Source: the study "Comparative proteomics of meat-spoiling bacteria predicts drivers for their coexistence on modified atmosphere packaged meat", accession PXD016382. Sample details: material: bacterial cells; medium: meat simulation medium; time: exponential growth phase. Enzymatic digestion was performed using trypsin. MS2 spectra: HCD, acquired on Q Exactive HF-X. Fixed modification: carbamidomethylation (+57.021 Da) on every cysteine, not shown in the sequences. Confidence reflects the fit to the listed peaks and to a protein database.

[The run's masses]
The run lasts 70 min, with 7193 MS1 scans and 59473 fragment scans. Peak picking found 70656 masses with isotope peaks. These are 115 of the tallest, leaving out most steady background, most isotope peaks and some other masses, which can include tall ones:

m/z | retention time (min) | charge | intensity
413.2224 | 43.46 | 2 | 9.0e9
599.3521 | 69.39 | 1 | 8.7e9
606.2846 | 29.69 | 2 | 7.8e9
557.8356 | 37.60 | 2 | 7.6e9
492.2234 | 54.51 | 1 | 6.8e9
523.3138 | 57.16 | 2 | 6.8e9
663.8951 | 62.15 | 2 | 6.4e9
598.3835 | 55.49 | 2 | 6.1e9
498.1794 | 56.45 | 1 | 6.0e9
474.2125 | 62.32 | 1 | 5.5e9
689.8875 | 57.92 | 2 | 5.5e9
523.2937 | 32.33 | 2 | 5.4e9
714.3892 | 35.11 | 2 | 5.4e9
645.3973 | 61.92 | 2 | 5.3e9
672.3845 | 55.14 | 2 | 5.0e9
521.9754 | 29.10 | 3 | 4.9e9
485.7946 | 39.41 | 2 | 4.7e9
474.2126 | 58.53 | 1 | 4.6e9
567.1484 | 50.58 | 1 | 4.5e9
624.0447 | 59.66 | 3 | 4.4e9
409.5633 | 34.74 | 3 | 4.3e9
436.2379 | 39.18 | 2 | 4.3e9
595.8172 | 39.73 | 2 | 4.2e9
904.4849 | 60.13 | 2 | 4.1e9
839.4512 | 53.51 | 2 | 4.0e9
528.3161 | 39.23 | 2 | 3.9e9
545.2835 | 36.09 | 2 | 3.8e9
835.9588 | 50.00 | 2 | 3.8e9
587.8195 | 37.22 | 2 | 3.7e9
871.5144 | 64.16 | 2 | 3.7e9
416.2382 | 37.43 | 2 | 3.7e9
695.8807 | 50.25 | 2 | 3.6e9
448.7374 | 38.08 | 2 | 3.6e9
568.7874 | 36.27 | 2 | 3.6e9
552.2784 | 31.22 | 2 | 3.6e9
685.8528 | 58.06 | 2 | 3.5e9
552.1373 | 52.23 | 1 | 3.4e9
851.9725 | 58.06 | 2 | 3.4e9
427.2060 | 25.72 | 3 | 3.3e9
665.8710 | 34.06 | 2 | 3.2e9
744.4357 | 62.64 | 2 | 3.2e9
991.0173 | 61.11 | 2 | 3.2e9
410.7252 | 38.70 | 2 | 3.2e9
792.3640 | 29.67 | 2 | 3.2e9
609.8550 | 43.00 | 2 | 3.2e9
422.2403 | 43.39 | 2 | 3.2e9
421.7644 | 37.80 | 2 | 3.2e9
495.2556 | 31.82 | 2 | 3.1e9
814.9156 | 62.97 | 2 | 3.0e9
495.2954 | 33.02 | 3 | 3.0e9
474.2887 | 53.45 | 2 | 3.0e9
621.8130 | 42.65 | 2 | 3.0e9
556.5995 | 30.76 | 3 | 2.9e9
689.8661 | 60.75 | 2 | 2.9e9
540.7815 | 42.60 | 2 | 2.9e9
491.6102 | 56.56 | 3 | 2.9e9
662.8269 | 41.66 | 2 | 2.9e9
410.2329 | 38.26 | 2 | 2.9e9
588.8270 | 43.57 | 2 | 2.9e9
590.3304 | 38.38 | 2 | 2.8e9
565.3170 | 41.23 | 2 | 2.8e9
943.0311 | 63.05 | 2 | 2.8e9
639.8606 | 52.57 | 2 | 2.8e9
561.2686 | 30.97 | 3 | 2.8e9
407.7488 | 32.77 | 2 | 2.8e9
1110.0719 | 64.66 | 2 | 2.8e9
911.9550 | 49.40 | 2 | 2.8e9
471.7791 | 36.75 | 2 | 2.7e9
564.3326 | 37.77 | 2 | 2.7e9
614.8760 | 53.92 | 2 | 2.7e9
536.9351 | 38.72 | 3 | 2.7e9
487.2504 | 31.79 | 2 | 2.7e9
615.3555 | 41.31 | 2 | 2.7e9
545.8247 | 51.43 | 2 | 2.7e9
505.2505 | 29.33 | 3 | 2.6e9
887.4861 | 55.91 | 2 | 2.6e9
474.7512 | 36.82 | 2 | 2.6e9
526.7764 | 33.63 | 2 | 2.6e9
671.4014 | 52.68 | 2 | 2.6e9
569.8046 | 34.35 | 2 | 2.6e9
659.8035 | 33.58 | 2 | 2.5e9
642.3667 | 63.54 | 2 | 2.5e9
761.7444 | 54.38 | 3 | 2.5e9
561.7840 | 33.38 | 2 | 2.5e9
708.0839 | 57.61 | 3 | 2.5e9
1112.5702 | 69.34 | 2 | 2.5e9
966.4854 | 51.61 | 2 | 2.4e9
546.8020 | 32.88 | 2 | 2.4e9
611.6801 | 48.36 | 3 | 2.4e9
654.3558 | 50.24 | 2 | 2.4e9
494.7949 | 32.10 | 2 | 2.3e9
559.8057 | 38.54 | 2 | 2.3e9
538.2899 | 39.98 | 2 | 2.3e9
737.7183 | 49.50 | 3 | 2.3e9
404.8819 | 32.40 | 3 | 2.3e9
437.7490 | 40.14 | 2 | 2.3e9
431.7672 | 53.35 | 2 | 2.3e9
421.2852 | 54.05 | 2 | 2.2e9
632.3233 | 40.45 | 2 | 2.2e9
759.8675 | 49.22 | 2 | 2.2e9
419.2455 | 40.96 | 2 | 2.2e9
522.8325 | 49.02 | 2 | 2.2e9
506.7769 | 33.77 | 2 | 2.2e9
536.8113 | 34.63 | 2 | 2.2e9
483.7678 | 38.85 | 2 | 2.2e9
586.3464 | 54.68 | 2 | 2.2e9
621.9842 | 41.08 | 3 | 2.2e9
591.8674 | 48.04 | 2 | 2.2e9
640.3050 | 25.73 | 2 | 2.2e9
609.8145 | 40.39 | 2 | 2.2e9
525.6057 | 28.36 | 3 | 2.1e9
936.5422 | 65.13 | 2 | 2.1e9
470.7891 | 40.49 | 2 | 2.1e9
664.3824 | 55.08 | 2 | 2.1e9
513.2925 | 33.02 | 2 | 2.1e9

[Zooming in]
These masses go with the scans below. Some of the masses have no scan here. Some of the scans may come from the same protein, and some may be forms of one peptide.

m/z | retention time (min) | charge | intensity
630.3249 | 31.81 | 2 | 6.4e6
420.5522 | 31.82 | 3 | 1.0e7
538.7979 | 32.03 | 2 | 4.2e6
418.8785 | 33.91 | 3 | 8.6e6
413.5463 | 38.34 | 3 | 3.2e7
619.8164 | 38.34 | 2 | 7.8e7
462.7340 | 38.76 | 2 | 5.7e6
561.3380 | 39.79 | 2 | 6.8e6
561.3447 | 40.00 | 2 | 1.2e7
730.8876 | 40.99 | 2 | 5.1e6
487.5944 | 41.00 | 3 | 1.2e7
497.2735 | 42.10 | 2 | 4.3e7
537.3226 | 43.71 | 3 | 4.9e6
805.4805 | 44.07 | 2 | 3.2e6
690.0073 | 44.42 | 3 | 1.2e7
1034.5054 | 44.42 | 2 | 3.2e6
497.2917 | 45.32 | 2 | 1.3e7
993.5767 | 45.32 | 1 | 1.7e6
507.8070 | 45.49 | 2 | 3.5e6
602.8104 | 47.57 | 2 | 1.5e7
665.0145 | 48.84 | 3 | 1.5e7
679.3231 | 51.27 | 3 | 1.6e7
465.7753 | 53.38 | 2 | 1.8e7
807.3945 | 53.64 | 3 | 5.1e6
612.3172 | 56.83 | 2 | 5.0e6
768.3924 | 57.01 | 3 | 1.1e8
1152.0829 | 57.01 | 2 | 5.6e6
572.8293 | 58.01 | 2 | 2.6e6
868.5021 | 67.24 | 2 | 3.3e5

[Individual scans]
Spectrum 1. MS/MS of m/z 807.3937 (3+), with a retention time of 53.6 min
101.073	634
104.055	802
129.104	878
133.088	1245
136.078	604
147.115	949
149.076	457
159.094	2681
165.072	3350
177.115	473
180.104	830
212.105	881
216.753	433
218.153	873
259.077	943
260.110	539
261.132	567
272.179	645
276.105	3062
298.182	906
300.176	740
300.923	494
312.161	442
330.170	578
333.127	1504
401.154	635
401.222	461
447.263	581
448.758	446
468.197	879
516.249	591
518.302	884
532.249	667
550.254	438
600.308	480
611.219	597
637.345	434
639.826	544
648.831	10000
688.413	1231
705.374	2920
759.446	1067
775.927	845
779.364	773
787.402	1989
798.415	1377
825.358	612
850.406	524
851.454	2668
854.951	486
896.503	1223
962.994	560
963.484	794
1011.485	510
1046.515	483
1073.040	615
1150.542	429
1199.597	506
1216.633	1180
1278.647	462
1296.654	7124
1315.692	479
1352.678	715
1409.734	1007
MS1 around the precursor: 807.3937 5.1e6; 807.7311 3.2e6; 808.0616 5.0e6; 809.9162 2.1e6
Potential peptides:
1) M(+15.99)QGYDTLWLPGMDHAGIATQAK | 99%
Ion assignments:
m/z 147.12: y1
m/z 218.15: y2
m/z 447.26: y4
m/z 518.30: y5
m/z 688.41: y7
m/z 759.45: y8
m/z 896.50: y9
m/z 448.76: y9 2+
m/z 1199.60: y12
m/z 600.31: y12 2+
m/z 1296.65: y13
m/z 648.83: y13 2+
m/z 1409.73: y14
m/z 705.37: y14 2+
m/z 798.42: y15 2+
m/z 854.95: y16 2+
m/z 962.99: y18 2+
m/z 1073.04: y20 2+
m/z 276.11: b2
m/z 333.13: b3
m/z 611.22: b5
m/z 825.36: b7
m/z 129.10: y1-H2O
m/z 1278.65: y13-H2O
m/z 639.83: y13-H2O 2+
m/z 212.11: b2-CH4SO
m/z 259.08: b2-NH3
m/z 272.18: internal LW-CO
m/z 300.18: internal LW
m/z 312.16: internal DTL-H2O
m/z 330.17: internal DTL
m/z 401.15: internal PGMD
m/z 401.22: internal TLW
m/z 516.25: internal DTLW
m/z 101.07: imm Q
m/z 104.06: imm M
m/z 136.08: imm Y
m/z 159.09: imm W

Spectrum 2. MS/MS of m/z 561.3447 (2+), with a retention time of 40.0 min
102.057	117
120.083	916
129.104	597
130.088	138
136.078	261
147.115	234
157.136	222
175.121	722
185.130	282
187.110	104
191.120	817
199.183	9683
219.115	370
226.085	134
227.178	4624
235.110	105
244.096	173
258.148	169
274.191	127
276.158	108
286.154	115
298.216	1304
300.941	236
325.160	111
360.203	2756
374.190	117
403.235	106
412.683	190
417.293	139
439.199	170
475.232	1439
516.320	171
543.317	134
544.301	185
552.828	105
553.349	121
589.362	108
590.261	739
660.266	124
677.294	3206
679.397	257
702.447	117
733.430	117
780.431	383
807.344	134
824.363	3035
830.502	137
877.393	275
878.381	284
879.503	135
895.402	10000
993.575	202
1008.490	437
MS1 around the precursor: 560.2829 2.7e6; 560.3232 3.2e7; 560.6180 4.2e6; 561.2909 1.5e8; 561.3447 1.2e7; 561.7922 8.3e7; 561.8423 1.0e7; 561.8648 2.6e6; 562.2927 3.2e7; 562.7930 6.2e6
Potential peptides:
1) KYQLSLIEK | 90%
Ion assignments:
m/z 147.12: y1
m/z 276.16: y2
m/z 589.36: y5
m/z 702.45: y6
m/z 830.50: y7
m/z 993.58: y8
m/z 733.43: b6
m/z 129.10: y1-H2O
m/z 130.09: y1-NH3
m/z 258.15: y2-H2O
m/z 552.83: precursor-NH3 2+
m/z 102.06: imm E
m/z 136.08: imm Y
Looks chimeric with: LIAFSDDGQR (2+, m/z 561.29): y1 175.12, b2 227.18, b3 298.22, y3 360.20, y4 475.23, y5 590.26, y6 677.29, y7 824.36, y8 895.40, y9 1008.49

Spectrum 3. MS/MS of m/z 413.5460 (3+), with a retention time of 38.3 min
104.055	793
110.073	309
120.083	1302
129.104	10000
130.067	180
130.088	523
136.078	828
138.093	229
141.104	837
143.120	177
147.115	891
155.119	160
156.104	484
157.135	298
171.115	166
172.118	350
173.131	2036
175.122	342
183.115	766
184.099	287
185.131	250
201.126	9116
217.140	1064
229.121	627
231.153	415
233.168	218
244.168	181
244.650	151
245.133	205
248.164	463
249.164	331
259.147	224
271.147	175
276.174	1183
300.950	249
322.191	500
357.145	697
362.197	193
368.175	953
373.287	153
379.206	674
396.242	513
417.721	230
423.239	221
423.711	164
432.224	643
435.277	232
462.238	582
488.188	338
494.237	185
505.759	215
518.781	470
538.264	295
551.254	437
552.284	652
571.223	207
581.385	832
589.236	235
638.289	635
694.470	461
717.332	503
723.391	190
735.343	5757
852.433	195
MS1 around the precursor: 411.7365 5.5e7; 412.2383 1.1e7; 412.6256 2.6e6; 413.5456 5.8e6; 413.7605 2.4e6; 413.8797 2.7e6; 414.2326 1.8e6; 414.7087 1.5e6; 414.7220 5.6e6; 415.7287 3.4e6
Potential peptides:
1) DLFKPSGDMTK | 99%
Ion assignments:
m/z 147.12: y1
m/z 248.16: y2
m/z 379.21: y3
m/z 494.24: y4
m/z 551.25: y5
m/z 638.29: y6
m/z 735.34: y7
m/z 368.18: y7 2+
m/z 432.22: y8 2+
m/z 505.76: y9 2+
m/z 229.12: b2
m/z 129.10: y1-H2O
m/z 130.09: y1-NH3
m/z 717.33: y7-H2O
m/z 423.71: y8-NH3 2+
m/z 201.13: a2
m/z 276.17: internal FK
m/z 357.15: internal PSGD
m/z 488.19: internal PSGDM
m/z 589.24: internal PSGDMT
m/z 104.06: imm M
m/z 120.08: imm F

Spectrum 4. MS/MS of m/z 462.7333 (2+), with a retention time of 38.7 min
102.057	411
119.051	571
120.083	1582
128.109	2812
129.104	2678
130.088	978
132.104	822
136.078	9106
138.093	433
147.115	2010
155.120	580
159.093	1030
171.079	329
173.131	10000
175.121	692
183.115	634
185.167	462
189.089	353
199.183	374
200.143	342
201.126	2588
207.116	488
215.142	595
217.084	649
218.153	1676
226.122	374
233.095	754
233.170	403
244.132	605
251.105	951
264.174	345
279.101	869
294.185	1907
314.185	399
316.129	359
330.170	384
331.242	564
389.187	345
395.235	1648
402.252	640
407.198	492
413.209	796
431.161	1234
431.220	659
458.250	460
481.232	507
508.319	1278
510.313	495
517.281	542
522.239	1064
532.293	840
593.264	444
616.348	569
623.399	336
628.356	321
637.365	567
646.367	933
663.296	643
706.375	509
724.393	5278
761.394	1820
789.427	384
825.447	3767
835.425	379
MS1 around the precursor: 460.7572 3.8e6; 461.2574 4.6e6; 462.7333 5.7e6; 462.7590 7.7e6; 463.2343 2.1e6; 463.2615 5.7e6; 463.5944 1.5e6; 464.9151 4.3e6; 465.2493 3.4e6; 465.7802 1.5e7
Potential peptides:
1) YDEWIAK | 85%
2) something else | 15%
Ion assignments:
m/z 147.12: y1
m/z 218.15: y2
m/z 331.24: y3
m/z 646.37: y5
m/z 761.39: y6
m/z 279.10: b2
m/z 129.10: y1-H2O
m/z 130.09: y1-NH3
m/z 200.14: y2-H2O
m/z 201.13: y2-NH3
m/z 628.36: y5-H2O
m/z 251.11: a2
m/z 431.16: internal DEW
m/z 102.06: imm E
m/z 136.08: imm Y
m/z 159.09: imm W
Looks chimeric with: VTSELTFK (2+, m/z 462.76): y2 294.19, y3 395.24, y4 508.32, y5 637.37, y6 724.39, y7 825.45

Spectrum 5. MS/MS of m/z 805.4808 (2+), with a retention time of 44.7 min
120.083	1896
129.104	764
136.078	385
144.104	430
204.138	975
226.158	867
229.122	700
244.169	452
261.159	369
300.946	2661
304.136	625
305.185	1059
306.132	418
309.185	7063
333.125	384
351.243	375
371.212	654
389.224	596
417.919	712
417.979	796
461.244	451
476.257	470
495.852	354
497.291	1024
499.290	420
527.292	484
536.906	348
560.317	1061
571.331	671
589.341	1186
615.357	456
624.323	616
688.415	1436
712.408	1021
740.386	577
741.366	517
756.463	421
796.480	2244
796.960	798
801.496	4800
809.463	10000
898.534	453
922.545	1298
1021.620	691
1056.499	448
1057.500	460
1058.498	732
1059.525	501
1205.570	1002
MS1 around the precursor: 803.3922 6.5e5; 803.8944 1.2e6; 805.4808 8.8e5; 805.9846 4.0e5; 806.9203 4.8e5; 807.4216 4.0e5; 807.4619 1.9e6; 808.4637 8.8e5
Potential peptides:
1) KPYSIVIPPPNVTGK | 99%
Ion assignments:
m/z 204.14: y2
m/z 305.19: y3
m/z 615.36: y6
m/z 712.41: y7
m/z 809.46: y8
m/z 922.55: y9
m/z 1021.62: y10
m/z 226.16: b2
m/z 389.22: b3
m/z 476.26: b4
m/z 589.34: b5
m/z 688.42: b6
m/z 801.50: b7
m/z 129.10: y1-H2O
m/z 371.21: b3-H2O
m/z 571.33: b5-H2O
m/z 796.48: precursor-H2O 2+
m/z 796.96: precursor-NH3 2+
m/z 461.24: internal PYSI
m/z 560.32: internal PYSIV
m/z 136.08: imm Y

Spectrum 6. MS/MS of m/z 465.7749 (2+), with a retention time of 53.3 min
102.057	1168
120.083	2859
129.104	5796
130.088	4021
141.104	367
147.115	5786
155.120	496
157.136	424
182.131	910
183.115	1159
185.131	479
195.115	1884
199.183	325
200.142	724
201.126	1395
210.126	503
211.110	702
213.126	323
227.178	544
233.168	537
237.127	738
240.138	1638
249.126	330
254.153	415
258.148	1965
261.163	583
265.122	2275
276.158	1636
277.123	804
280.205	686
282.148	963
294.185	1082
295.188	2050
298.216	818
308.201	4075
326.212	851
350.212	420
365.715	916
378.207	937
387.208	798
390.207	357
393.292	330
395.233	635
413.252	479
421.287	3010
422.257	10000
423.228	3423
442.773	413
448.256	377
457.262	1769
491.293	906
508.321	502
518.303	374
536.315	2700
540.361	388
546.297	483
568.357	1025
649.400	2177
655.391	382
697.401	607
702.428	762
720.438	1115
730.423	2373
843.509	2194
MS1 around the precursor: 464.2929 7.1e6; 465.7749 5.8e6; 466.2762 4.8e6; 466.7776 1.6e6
Potential peptides:
1) (-17.03)-QLVALFEK | 55%
2) (-17.03)-QVLALFEK | 40%
Ion assignments, taking the likeliest candidate:
m/z 147.12: y1
m/z 276.16: y2
m/z 423.23: y3
m/z 536.32: y4
m/z 395.23: b4
m/z 508.32: b5
m/z 655.39: b6
m/z 129.10: y1-H2O
m/z 130.09: y1-NH3
m/z 258.15: y2-H2O
m/z 518.30: y4-H2O
m/z 378.21: b4-NH3
m/z 491.29: b5-NH3
m/z 457.26: precursor-NH3 2+
m/z 390.21: internal LFE
m/z 102.06: imm E
m/z 120.08: imm F

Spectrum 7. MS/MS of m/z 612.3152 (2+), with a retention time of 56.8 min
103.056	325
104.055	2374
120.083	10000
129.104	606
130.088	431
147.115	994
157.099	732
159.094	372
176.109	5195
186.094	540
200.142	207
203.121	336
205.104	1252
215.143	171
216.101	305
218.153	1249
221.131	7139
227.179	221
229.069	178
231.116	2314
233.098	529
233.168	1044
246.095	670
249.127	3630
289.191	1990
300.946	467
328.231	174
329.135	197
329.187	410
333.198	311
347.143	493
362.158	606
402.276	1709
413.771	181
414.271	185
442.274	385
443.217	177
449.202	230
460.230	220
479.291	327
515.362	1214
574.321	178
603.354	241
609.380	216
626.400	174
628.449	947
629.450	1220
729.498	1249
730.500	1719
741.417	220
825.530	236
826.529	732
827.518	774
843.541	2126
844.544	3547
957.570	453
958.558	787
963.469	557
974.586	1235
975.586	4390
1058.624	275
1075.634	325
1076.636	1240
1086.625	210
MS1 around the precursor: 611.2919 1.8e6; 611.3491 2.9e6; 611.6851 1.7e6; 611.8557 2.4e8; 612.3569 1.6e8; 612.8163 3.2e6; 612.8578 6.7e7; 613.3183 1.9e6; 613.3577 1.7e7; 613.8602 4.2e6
Potential peptides:
1) FIDTVWEWK | 85%
2) something else | 15%
Ion assignments:
m/z 147.12: y1
m/z 333.20: y2
m/z 963.47: y7
m/z 130.09: y1-NH3
m/z 233.17: a2
m/z 120.08: imm F
m/z 159.09: imm W

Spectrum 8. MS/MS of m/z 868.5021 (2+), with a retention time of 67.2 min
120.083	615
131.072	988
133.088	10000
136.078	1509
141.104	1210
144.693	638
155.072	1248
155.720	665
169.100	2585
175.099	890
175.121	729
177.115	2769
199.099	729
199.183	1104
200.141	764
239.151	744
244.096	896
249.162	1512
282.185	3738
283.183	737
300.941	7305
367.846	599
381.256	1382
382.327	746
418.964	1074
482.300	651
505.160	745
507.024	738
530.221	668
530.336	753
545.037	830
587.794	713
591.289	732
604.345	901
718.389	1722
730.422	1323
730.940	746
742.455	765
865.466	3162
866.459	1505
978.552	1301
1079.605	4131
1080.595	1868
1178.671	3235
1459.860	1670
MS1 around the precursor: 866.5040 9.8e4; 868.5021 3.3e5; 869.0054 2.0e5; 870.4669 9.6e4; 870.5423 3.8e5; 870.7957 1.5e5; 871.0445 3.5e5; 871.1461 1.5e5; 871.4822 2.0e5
Potential peptides:
1) YLPAIVTLFNSTIQR | 99%
Ion assignments:
m/z 175.12: y1
m/z 604.35: y5
m/z 718.39: y6
m/z 865.47: y7
m/z 978.55: y8
m/z 1079.61: y9
m/z 1178.67: y10
m/z 1459.86: y13
m/z 730.42: y13 2+
m/z 249.16: a2
m/z 282.19: internal LPA
m/z 381.26: internal PAIV
m/z 482.30: internal PAIVT
m/z 120.08: imm F
m/z 136.08: imm Y

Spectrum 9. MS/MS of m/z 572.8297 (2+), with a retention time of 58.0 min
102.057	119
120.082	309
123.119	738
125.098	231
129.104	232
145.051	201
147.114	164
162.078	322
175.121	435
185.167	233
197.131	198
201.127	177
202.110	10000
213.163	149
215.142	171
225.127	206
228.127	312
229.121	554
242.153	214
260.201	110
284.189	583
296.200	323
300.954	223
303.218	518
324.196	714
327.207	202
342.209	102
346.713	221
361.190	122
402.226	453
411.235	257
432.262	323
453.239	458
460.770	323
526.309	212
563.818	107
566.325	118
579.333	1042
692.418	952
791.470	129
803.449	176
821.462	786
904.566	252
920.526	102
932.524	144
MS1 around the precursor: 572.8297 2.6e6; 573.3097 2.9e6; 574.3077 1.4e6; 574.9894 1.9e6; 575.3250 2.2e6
Potential peptides:
1) (-17.03)-QLVELFEKR | 99%
Ion assignments:
m/z 175.12: y1
m/z 303.22: y2
m/z 432.26: y3
m/z 579.33: y4
m/z 692.42: y5
m/z 346.71: y5 2+
m/z 821.46: y6
m/z 411.24: y6 2+
m/z 920.53: y7
m/z 460.77: y7 2+
m/z 225.13: b2
m/z 324.20: b3
m/z 453.24: b4
m/z 566.33: b5
m/z 803.45: y6-H2O
m/z 402.23: y6-H2O 2+
m/z 197.13: a2
m/z 296.20: a3
m/z 563.82: precursor-H2O 2+
m/z 342.21: internal LVE
m/z 102.06: imm E
m/z 120.08: imm F

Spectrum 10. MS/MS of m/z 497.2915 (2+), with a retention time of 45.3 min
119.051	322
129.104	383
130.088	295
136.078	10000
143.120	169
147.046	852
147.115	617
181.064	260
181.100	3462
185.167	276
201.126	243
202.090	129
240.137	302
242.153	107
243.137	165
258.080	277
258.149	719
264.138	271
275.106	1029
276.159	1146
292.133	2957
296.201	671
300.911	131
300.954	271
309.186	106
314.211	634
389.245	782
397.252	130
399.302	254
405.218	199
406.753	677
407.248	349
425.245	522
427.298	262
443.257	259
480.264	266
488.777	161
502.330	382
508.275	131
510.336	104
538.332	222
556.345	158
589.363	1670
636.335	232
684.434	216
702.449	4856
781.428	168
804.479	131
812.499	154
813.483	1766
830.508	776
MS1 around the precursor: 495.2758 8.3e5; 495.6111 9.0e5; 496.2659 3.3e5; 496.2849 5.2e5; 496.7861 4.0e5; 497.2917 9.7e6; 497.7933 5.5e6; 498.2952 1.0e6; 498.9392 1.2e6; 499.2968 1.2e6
Relative to scan 2, this peptide measures about 128.11 Da lighter. The peaks in common include that scan's y1, y2, y5, y6 and y7.
Potential peptides:
1) YQLSLIEK | 99%
Ion assignments:
m/z 147.12: y1
m/z 276.16: y2
m/z 389.25: y3
m/z 502.33: y4
m/z 589.36: y5
m/z 702.45: y6
m/z 830.51: y7
m/z 292.13: b2
m/z 405.22: b3
m/z 129.10: y1-H2O
m/z 130.09: y1-NH3
m/z 258.15: y2-H2O
m/z 684.43: y6-H2O
m/z 812.50: y7-H2O
m/z 813.48: y7-NH3
m/z 406.75: y7-H2O 2+
m/z 407.25: y7-NH3 2+
m/z 275.11: b2-NH3
m/z 264.14: a2
m/z 488.78: precursor-NH3 2+
m/z 201.13: internal LS
m/z 242.15: internal QL
m/z 243.14: internal IE
m/z 296.20: internal LSL-H2O
m/z 314.21: internal LSL
m/z 427.30: internal LSLI
m/z 443.26: internal SLIE
m/z 136.08: imm Y

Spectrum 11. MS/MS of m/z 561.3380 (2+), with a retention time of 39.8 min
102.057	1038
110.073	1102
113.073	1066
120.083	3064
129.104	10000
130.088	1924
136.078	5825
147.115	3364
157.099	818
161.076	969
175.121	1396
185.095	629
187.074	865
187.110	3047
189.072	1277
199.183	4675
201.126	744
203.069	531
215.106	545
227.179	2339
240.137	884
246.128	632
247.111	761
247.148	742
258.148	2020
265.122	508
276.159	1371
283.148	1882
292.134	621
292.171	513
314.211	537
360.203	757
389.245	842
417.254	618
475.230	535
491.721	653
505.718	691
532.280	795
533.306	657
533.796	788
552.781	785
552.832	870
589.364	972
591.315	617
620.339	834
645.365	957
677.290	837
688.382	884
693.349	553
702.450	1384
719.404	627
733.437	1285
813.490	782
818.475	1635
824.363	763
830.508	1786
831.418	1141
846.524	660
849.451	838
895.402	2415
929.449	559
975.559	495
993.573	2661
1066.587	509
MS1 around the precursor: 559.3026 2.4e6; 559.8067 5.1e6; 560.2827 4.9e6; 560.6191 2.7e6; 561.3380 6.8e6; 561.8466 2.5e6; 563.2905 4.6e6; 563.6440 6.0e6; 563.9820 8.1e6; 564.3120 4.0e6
Same precursor as scan 2 and at about the same time. The peaks in common include that scan's b6, y1, y2, y5, y6, y7 and y8.
Potential peptides:
1) KYQLSLIEK | 99%
Ion assignments:
m/z 147.12: y1
m/z 276.16: y2
m/z 389.25: y3
m/z 589.36: y5
m/z 702.45: y6
m/z 830.51: y7
m/z 993.57: y8
m/z 292.17: b2
m/z 620.34: b5
m/z 733.44: b6
m/z 846.52: b7
m/z 975.56: b8
m/z 129.10: y1-H2O
m/z 130.09: y1-NH3
m/z 258.15: y2-H2O
m/z 813.49: y7-NH3
m/z 552.83: precursor-NH3 2+
m/z 314.21: internal LSL
m/z 102.06: imm E
m/z 136.08: imm Y
Looks chimeric with: LIAFSDDGQR (2+, m/z 561.29): y1 175.12, b2 227.18, y3 360.20, y4 475.23, y6 677.29, y7 824.36, y8 895.40

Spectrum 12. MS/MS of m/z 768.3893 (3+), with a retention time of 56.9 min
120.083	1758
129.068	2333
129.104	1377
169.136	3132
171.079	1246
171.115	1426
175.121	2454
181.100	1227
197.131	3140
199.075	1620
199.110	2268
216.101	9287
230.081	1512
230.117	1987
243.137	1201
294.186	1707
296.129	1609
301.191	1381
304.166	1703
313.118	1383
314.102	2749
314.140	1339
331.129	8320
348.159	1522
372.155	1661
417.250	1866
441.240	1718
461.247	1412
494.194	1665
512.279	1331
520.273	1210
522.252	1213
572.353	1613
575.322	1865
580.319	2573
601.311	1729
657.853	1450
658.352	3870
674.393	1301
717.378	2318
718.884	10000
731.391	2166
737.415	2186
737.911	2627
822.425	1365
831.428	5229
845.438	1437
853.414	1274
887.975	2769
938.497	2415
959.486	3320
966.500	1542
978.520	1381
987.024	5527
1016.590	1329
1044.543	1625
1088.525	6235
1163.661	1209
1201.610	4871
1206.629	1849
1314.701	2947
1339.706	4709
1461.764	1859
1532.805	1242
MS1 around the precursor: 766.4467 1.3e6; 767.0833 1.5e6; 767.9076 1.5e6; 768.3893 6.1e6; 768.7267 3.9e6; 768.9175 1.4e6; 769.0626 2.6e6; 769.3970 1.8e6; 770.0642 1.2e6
Potential peptides:
1) TNDPTIEAFLIENQHYIER | 99%
Ion assignments:
m/z 175.12: y1
m/z 304.17: y2
m/z 417.25: y3
m/z 580.32: y4
m/z 717.38: y5
m/z 845.44: y6
m/z 959.49: y7
m/z 1088.53: y8
m/z 1201.61: y9
m/z 601.31: y9 2+
m/z 1314.70: y10
m/z 657.85: y10 2+
m/z 1461.76: y11
m/z 731.39: y11 2+
m/z 1532.81: y12
m/z 831.43: y13 2+
m/z 887.98: y14 2+
m/z 938.50: y15 2+
m/z 987.02: y16 2+
m/z 658.35: y16 3+
m/z 1044.54: y17 2+
m/z 216.10: b2
m/z 331.13: b3
m/z 822.43: y13-H2O 2+
m/z 978.52: y16-NH3 2+
m/z 199.08: b2-NH3
m/z 313.12: b3-H2O
m/z 314.10: b3-NH3
m/z 171.12: internal PT-CO
m/z 181.10: internal PT-H2O
m/z 199.11: internal PT
m/z 230.08: internal ND
m/z 243.14: internal IE
m/z 296.13: internal DPT-H2O
m/z 314.14: internal DPT
m/z 348.16: internal EAF
m/z 372.16: internal ENQ
m/z 441.24: internal PTIE
m/z 461.25: internal IEAF
m/z 512.28: internal PTIEA
m/z 120.08: imm F

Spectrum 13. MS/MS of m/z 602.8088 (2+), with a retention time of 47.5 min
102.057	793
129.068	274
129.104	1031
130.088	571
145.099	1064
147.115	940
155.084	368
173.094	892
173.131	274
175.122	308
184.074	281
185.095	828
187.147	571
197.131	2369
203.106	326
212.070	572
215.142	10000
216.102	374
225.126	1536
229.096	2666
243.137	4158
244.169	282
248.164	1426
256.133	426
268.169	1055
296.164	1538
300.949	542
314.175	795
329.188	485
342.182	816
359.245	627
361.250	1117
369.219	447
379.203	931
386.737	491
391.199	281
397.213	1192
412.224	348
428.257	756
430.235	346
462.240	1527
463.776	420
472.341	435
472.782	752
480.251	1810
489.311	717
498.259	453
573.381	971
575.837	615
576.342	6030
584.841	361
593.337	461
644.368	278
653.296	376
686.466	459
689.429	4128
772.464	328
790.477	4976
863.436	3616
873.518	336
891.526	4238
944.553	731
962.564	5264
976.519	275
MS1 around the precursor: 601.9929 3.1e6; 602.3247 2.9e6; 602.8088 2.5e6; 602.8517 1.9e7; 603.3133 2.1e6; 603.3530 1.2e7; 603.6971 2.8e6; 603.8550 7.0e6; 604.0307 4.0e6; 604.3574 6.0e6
Potential peptides:
1) NNLPIFDESR | 90%
Ion assignments:
m/z 175.12: y1
m/z 391.20: y3
m/z 653.30: y5
m/z 863.44: y7
m/z 976.52: y8
m/z 229.10: b2
m/z 342.18: b3
m/z 480.25: y8-NH3 2+
m/z 212.07: b2-NH3
m/z 102.06: imm E
Looks chimeric with: TGKELSEDEELTILAR (3+, m/z 601.99): y3 359.25, y5 573.38, y6 686.47, y8 944.55

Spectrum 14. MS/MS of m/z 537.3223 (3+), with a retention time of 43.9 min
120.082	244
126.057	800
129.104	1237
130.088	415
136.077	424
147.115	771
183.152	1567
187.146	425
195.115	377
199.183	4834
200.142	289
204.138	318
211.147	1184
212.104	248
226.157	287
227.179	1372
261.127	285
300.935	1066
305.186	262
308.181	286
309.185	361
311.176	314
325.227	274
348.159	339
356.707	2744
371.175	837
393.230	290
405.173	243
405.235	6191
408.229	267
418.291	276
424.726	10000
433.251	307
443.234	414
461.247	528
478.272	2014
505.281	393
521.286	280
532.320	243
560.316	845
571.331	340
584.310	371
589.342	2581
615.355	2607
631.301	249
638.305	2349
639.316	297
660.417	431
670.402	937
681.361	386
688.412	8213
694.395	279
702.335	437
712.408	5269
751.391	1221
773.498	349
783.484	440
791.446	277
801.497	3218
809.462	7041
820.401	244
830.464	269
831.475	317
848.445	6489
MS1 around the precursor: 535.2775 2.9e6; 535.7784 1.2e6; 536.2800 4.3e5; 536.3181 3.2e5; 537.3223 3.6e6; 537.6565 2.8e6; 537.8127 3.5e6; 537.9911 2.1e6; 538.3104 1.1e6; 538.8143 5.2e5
Same neutral mass as scan 5, in a different charge state. Shared peaks include scan 5's b5, b6, b7, y2, y3, y6, y7 and y8.
Potential peptides:
1) KPYSIVIPPPNVTGK | 99%
Ion assignments:
m/z 147.12: y1
m/z 204.14: y2
m/z 305.19: y3
m/z 615.36: y6
m/z 308.18: y6 2+
m/z 712.41: y7
m/z 356.71: y7 2+
m/z 809.46: y8
m/z 405.24: y8 2+
m/z 226.16: b2
m/z 195.12: b3 2+
m/z 589.34: b5
m/z 688.41: b6
m/z 801.50: b7
m/z 129.10: y1-H2O
m/z 130.09: y1-NH3
m/z 694.40: y7-H2O
m/z 791.45: y8-H2O
m/z 571.33: b5-H2O
m/z 670.40: b6-H2O
m/z 783.48: b7-H2O
m/z 660.42: a6
m/z 773.50: a7
m/z 183.15: internal IP-CO
m/z 211.15: internal IP
m/z 212.10: internal PN
m/z 261.13: internal PY
m/z 311.18: internal PNV
m/z 348.16: internal PYS
m/z 408.23: internal PPNV
m/z 461.25: internal PYSI
m/z 505.28: internal PPPNV
m/z 560.32: internal PYSIV
m/z 136.08: imm Y
Looks chimeric with: IIPLCPYAK (2+, m/z 537.81): b2 227.18, y4 478.27, y5 638.31, y6 751.39, y7 848.45

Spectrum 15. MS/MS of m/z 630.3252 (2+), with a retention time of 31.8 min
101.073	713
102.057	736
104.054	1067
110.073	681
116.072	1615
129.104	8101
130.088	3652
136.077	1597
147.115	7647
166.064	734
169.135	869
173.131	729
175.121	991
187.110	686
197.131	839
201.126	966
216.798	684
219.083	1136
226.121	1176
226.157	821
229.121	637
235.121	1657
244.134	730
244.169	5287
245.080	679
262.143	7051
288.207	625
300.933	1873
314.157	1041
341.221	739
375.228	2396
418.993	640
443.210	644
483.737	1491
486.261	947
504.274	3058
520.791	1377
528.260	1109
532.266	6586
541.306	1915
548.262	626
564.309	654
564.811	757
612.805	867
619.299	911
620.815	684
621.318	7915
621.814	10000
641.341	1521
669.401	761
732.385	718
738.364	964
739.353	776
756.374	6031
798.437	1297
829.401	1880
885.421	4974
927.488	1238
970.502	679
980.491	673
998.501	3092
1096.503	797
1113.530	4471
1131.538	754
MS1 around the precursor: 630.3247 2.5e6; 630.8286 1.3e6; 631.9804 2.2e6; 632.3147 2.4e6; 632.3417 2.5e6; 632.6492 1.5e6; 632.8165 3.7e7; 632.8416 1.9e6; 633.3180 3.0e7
Potential peptides:
1) QRNEIDELDK | 99%
Ion assignments:
m/z 147.12: y1
m/z 262.14: y2
m/z 375.23: y3
m/z 504.27: y4
m/z 619.30: y5
m/z 732.39: y6
m/z 528.26: b4
m/z 641.34: b5
m/z 756.37: b6
m/z 885.42: b7
m/z 443.21: b7 2+
m/z 998.50: b8
m/z 1113.53: b9
m/z 129.10: y1-H2O
m/z 130.09: y1-NH3
m/z 244.13: y2-H2O
m/z 486.26: y4-H2O
m/z 738.36: b6-H2O
m/z 739.35: b6-NH3
m/z 980.49: b8-H2O
m/z 1096.50: b9-NH3
m/z 548.26: b9-H2O 2+
m/z 101.07: a1
m/z 970.50: a8
m/z 621.32: precursor-H2O 2+
m/z 621.81: precursor-NH3 2+
m/z 201.13: internal ID-CO
m/z 229.12: internal ID
m/z 245.08: internal DE
m/z 102.06: imm E

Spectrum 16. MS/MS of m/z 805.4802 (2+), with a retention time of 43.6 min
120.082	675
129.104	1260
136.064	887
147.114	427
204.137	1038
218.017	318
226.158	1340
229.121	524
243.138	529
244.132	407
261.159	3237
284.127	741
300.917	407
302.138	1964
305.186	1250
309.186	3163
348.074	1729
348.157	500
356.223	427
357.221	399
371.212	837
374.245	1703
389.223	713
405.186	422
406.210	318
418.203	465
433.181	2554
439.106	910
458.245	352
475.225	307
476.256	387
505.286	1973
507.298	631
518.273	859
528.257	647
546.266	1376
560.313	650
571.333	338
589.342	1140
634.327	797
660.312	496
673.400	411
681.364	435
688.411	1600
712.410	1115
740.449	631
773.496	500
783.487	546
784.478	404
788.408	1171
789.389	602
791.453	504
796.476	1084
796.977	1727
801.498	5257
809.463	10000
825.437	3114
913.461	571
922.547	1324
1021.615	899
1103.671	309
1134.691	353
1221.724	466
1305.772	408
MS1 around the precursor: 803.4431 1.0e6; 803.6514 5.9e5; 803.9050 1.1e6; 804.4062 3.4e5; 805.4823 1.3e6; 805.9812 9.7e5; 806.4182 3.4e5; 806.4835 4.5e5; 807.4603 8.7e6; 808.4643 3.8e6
Same neutral mass as scan 14, in a different charge state and at about the same time. Recurring here: scan 14's b5, b6, b7, y1, y2, y3, y7 and y8.
Potential peptides:
1) KPYSIVIPPPNVTGK | 99%
Ion assignments:
m/z 147.11: y1
m/z 204.14: y2
m/z 305.19: y3
m/z 712.41: y7
m/z 809.46: y8
m/z 922.55: y9
m/z 1021.62: y10
m/z 1134.69: y11
m/z 1221.72: y12
m/z 226.16: b2
m/z 389.22: b3
m/z 476.26: b4
m/z 589.34: b5
m/z 688.41: b6
m/z 801.50: b7
m/z 1305.77: b12
m/z 129.10: y1-H2O
m/z 791.45: y8-H2O
m/z 371.21: b3-H2O
m/z 458.25: b4-H2O
m/z 571.33: b5-H2O
m/z 783.49: b7-H2O
m/z 784.48: b7-NH3
m/z 773.50: a7
m/z 796.48: precursor-H2O 2+
m/z 348.16: internal PYS
m/z 406.21: internal PPPN
m/z 505.29: internal PPPNV
m/z 560.31: internal PYSIV
m/z 673.40: internal PYSIVI
m/z 796.98: precursor-H2O 2+ M+1

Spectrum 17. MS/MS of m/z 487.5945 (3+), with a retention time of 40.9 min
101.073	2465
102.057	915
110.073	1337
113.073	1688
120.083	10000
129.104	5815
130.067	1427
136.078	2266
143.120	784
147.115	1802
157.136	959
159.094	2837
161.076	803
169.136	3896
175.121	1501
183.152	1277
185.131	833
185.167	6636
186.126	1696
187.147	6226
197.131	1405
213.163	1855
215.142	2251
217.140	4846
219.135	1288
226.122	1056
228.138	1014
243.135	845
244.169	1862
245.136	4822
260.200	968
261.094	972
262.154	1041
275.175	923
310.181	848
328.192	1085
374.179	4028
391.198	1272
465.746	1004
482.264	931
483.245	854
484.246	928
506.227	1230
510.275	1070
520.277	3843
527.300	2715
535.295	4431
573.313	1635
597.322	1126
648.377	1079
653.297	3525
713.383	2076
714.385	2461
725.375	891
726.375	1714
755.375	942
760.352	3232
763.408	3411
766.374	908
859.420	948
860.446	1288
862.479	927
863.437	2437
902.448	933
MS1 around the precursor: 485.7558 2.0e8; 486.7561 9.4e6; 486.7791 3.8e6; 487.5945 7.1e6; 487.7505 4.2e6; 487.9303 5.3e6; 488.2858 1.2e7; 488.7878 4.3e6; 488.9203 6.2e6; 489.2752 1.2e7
Compared with scan 13, the neutral mass is about 256.16 Da heavier. Shared peaks include scan 13's y1, y3, y5 and y7.
Potential peptides:
1) QKNNLPIFDESR | 99%
Ion assignments:
m/z 175.12: y1
m/z 262.15: y2
m/z 391.20: y3
m/z 506.23: y4
m/z 653.30: y5
m/z 863.44: y7
m/z 101.07: a1
m/z 102.06: imm E
m/z 120.08: imm F
Looks chimeric with: LVDIPQYK (2+, m/z 488.29): y1 147.12, b2 213.16, y2 310.18, b3 328.19, y4 535.30, y5 648.38, y6 763.41, y7 862.48

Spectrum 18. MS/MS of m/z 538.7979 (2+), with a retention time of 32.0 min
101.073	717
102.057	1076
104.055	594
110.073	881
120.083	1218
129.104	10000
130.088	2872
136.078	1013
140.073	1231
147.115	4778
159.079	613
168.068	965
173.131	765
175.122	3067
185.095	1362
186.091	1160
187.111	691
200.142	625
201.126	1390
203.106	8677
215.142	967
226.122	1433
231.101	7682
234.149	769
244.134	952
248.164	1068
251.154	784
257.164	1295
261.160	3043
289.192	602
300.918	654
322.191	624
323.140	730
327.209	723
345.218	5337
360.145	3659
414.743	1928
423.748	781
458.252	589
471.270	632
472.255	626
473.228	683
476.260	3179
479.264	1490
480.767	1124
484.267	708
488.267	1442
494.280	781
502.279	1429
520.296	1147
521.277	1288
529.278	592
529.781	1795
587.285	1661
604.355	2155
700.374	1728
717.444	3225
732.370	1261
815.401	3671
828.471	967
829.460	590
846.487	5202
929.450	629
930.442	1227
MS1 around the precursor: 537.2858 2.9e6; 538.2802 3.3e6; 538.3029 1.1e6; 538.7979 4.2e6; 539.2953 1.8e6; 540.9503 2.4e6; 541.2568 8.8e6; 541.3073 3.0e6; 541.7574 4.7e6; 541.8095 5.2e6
Potential peptides:
1) TEELKMPTK | 90%
Ion assignments:
m/z 147.12: y1
m/z 248.16: y2
m/z 345.22: y3
m/z 476.26: y4
m/z 604.36: y5
m/z 717.44: y6
m/z 846.49: y7
m/z 423.75: y7 2+
m/z 488.27: y8 2+
m/z 231.10: b2
m/z 360.15: b3
m/z 473.23: b4
m/z 732.37: b6
m/z 129.10: y1-H2O
m/z 130.09: y1-NH3
m/z 327.21: y3-H2O
m/z 458.25: y4-H2O
m/z 828.47: y7-H2O
m/z 829.46: y7-NH3
m/z 414.74: y7-H2O 2+
m/z 479.26: y8-H2O 2+
m/z 203.11: a2
m/z 502.28: internal ELKM
m/z 102.06: imm E
m/z 104.06: imm M

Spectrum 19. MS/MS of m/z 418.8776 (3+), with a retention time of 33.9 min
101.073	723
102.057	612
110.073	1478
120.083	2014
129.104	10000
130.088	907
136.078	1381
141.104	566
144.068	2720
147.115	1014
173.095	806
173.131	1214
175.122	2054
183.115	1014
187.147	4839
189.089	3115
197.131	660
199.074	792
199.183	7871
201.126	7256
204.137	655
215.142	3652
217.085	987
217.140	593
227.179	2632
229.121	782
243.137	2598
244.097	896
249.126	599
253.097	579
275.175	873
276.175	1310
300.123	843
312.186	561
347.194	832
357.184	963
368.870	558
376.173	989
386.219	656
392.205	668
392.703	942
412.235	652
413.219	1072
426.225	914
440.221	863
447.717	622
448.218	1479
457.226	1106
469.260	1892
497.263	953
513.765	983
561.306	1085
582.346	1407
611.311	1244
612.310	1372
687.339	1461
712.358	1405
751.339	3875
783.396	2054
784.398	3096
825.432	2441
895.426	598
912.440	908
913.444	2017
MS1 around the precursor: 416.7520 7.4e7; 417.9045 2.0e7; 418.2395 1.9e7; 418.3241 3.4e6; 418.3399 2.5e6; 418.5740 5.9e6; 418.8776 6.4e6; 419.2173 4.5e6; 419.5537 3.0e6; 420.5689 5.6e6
Relative to scan 3, the neutral mass is about 15.99 Da heavier. Recurring here: that scan's b2 and y1. Shifted by that mass, divided by the ion's charge: that scan's y7 to 751.34, y7 2+ to 376.17, y8 2+ to 440.22.
Potential peptides:
1) DLFKPSGDM(+15.99)TK | 90%
Ion assignments:
m/z 147.12: y1
m/z 751.34: y7
m/z 376.17: y7 2+
m/z 440.22: y8 2+
m/z 229.12: b2
m/z 129.10: y1-H2O
m/z 130.09: y1-NH3
m/z 687.34: y7-CH4SO
m/z 201.13: a2
m/z 120.08: imm F

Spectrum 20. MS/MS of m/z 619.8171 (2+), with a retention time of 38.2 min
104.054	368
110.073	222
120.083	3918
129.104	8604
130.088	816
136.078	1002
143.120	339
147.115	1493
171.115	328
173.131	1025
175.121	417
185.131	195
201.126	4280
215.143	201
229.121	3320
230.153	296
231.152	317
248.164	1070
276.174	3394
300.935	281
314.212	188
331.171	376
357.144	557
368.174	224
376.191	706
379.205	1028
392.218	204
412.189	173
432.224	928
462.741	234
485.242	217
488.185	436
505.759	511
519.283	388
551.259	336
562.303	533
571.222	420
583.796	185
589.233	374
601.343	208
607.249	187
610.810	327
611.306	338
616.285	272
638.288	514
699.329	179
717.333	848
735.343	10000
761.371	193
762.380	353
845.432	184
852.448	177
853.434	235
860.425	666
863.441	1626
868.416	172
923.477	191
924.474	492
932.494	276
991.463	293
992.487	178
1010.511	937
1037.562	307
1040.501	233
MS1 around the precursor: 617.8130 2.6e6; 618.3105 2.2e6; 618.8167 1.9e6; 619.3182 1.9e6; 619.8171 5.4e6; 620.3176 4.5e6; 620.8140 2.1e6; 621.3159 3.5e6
Same neutral mass as scan 3, at another charge and at about the same time. Recurring here: scan 3's y2, y3, y5, y6, y7, y7 2+, y8 2+ and y9 2+.
Potential peptides:
1) DLFKPSGDMTK | 99%
Ion assignments:
m/z 147.12: y1
m/z 248.16: y2
m/z 379.21: y3
m/z 551.26: y5
m/z 638.29: y6
m/z 735.34: y7
m/z 368.17: y7 2+
m/z 863.44: y8
m/z 432.22: y8 2+
m/z 1010.51: y9
m/z 505.76: y9 2+
m/z 562.30: y10 2+
m/z 229.12: b2
m/z 376.19: b3
m/z 601.34: b5
m/z 860.43: b8
m/z 991.46: b9
m/z 129.10: y1-H2O
m/z 130.09: y1-NH3
m/z 230.15: y2-H2O
m/z 717.33: y7-H2O
m/z 845.43: y8-H2O
m/z 201.13: a2
m/z 610.81: precursor-H2O 2+
m/z 611.31: precursor-NH3 2+
m/z 276.17: internal FK
m/z 357.14: internal PSGD
m/z 488.19: internal PSGDM
m/z 589.23: internal PSGDMT
m/z 104.05: imm M
m/z 120.08: imm F

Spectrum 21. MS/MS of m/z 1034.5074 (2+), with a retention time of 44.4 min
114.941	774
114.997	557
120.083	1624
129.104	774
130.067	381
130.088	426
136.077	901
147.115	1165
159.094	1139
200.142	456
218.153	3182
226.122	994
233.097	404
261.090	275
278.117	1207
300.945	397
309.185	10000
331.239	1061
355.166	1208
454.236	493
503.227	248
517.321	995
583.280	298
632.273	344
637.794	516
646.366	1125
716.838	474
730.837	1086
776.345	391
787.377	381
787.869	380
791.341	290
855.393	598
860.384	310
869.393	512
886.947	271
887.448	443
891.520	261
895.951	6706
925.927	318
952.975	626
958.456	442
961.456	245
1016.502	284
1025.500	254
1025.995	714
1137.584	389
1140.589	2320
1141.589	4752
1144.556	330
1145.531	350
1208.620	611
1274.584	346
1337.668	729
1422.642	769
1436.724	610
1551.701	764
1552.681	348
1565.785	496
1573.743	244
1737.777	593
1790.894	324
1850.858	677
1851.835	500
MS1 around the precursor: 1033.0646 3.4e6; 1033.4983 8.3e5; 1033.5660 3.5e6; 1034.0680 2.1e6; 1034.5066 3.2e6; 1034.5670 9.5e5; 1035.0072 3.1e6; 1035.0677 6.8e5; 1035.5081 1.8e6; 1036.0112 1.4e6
Relative to scan 4, this peptide measures about 1143.55 Da heavier. Recurring here: scan 4's y1, y2, y3 and y5. Shifted by that mass: scan 4's b2 to 1422.64 (b12 here).
Potential peptides:
1) YNPQEVEAGRYDEWIAK | 99%
Ion assignments:
m/z 147.12: y1
m/z 218.15: y2
m/z 331.24: y3
m/z 517.32: y4
m/z 646.37: y5
m/z 1137.58: y9
m/z 1208.62: y10
m/z 1337.67: y11
m/z 1436.72: y12
m/z 1565.79: y13
m/z 1790.89: y15
m/z 895.95: y15 2+
m/z 952.98: y16 2+
m/z 278.12: b2
m/z 503.23: b4
m/z 632.27: b5
m/z 860.38: b7
m/z 1144.56: b10
m/z 1422.64: b12
m/z 1551.70: b13
m/z 776.35: b13 2+
m/z 1737.78: b14
m/z 869.39: b14 2+
m/z 1850.86: b15
m/z 925.93: b15 2+
m/z 961.46: b16 2+
m/z 129.10: y1-H2O
m/z 130.09: y1-NH3
m/z 200.14: y2-H2O
m/z 886.95: y15-H2O 2+
m/z 887.45: y15-NH3 2+
m/z 261.09: b2-NH3
m/z 1025.50: precursor-H2O 2+
m/z 1026.00: precursor-NH3 2+
m/z 226.12: internal PQ
m/z 355.17: internal PQE
m/z 454.24: internal PQEV
m/z 583.28: internal PQEVE
m/z 136.08: imm Y
m/z 159.09: imm W

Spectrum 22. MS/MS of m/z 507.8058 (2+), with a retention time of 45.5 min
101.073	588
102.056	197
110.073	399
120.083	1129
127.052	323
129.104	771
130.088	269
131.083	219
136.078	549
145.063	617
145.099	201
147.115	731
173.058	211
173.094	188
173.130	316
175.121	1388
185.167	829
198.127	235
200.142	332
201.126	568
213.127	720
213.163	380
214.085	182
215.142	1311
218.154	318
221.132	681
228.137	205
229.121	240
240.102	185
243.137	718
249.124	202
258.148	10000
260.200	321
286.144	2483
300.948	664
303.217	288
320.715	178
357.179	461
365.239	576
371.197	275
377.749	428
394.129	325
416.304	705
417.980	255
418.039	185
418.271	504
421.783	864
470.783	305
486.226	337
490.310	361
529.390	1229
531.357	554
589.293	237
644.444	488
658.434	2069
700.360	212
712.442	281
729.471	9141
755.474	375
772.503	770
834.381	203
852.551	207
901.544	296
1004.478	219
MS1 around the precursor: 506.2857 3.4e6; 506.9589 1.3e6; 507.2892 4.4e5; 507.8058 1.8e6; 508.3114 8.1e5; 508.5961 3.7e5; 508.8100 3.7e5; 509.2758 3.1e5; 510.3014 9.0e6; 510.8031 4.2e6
Potential peptides:
1) LAGDEIKIR | 90%
Ion assignments:
m/z 175.12: y1
m/z 416.30: y3
m/z 529.39: y4
m/z 658.43: y5
m/z 357.18: b4
m/z 486.23: b5
m/z 320.72: y5-H2O 2+
m/z 102.06: imm E

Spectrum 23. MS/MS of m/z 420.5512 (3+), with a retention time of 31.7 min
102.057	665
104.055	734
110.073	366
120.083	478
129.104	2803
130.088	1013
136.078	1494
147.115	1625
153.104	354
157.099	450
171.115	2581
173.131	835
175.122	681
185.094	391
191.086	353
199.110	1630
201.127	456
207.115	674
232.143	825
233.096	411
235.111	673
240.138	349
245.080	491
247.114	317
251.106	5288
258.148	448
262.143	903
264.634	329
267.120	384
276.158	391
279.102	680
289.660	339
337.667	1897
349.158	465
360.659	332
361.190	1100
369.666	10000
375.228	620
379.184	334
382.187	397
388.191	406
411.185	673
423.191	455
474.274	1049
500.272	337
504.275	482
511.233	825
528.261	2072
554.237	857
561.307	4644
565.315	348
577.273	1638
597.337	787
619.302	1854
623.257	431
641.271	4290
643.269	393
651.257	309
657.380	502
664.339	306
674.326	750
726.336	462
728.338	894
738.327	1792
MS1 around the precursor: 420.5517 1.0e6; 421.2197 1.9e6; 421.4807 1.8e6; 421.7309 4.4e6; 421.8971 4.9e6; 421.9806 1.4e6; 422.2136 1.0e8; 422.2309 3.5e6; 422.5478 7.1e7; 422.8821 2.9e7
The same neutral mass as scan 15, at another charge and at about the same time. Recurring here: that scan's b4, y1, y2, y3, y4 and y5.
Potential peptides:
1) QRNEIDELDK | 90%
Ion assignments:
m/z 147.12: y1
m/z 262.14: y2
m/z 375.23: y3
m/z 504.28: y4
m/z 619.30: y5
m/z 528.26: b4
m/z 264.63: b4 2+
m/z 129.10: y1-H2O
m/z 130.09: y1-NH3
m/z 382.19: b3-NH3
m/z 511.23: b4-NH3
m/z 102.06: imm E

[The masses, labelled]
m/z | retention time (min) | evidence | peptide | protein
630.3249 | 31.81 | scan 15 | QRNEIDELDK | Chorismate mutase (A0A5F0MFP6)
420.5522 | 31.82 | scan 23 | QRNEIDELDK | Chorismate mutase (A0A5F0MFP6)
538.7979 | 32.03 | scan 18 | TEELKMPTK | valS
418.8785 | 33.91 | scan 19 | DLFKPSGDM(+15.99)TK | valS
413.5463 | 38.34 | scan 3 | DLFKPSGDMTK | valS
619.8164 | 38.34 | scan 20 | DLFKPSGDMTK | valS
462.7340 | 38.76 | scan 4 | YDEWIAK | valS
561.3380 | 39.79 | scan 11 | KYQLSLIEK | Chorismate mutase (A0A5F0MFP6)
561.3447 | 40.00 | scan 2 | KYQLSLIEK | Chorismate mutase (A0A5F0MFP6)
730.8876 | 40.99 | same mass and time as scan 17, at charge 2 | QKNNLPIFDESR | Chorismate mutase (A0A5F0MFP6)
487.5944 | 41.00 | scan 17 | QKNNLPIFDESR | Chorismate mutase (A0A5F0MFP6)
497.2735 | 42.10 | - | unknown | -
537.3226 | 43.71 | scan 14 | KPYSIVIPPPNVTGK | valS
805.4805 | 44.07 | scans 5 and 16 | KPYSIVIPPPNVTGK | valS
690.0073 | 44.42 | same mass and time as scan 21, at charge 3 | YNPQEVEAGRYDEWIAK | valS
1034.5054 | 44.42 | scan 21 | YNPQEVEAGRYDEWIAK | valS
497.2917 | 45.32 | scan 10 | YQLSLIEK | Chorismate mutase (A0A5F0MFP6)
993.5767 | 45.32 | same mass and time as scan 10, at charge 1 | YQLSLIEK | Chorismate mutase (A0A5F0MFP6)
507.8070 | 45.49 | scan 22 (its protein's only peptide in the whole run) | LAGDEIKIR | Helix-turn-helix domain-containing protein (A0AAW8R600) (rests on one peptide)
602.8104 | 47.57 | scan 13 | NNLPIFDESR | Chorismate mutase (A0A5F0MFP6)
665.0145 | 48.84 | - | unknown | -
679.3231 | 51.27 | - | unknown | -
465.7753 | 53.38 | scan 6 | (-17.03)-QLVALFEK (uncertain) | a variant or close relative of Chorismate mutase (A0A5F0MFP6), if the peptide is right
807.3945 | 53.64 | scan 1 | M(+15.99)QGYDTLWLPGMDHAGIATQAK | valS
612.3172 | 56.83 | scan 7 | FIDTVWEWK | valS
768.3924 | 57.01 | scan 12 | TNDPTIEAFLIENQHYIER | a variant or close relative of valS
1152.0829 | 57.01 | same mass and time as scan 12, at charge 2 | TNDPTIEAFLIENQHYIER | a variant or close relative of valS
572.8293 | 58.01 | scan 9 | (-17.03)-QLVELFEKR | Chorismate mutase (A0A5F0MFP6)
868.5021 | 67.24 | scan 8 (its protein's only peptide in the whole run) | YLPAIVTLFNSTIQR | GNAT family N-acetyltransferase (A0AAW8REX7) (rests on one peptide)

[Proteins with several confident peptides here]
- Scans 1, 3, 4, 5, 7, 12, 14, 16, 18, 19, 20 and 21: 8 peptides of Valine--tRNA ligase (valS, A0A7Z8CWU0) or of its close relatives.
- Scans 2, 9, 10, 11, 13, 15, 17 and 23: 6 peptides of Chorismate mutase (CKN69_04955, A0A5F0MFP6). These scans cover residues 5-23, 35-46 and 80-88 of its 88 residues. Scan 6 may belong here too.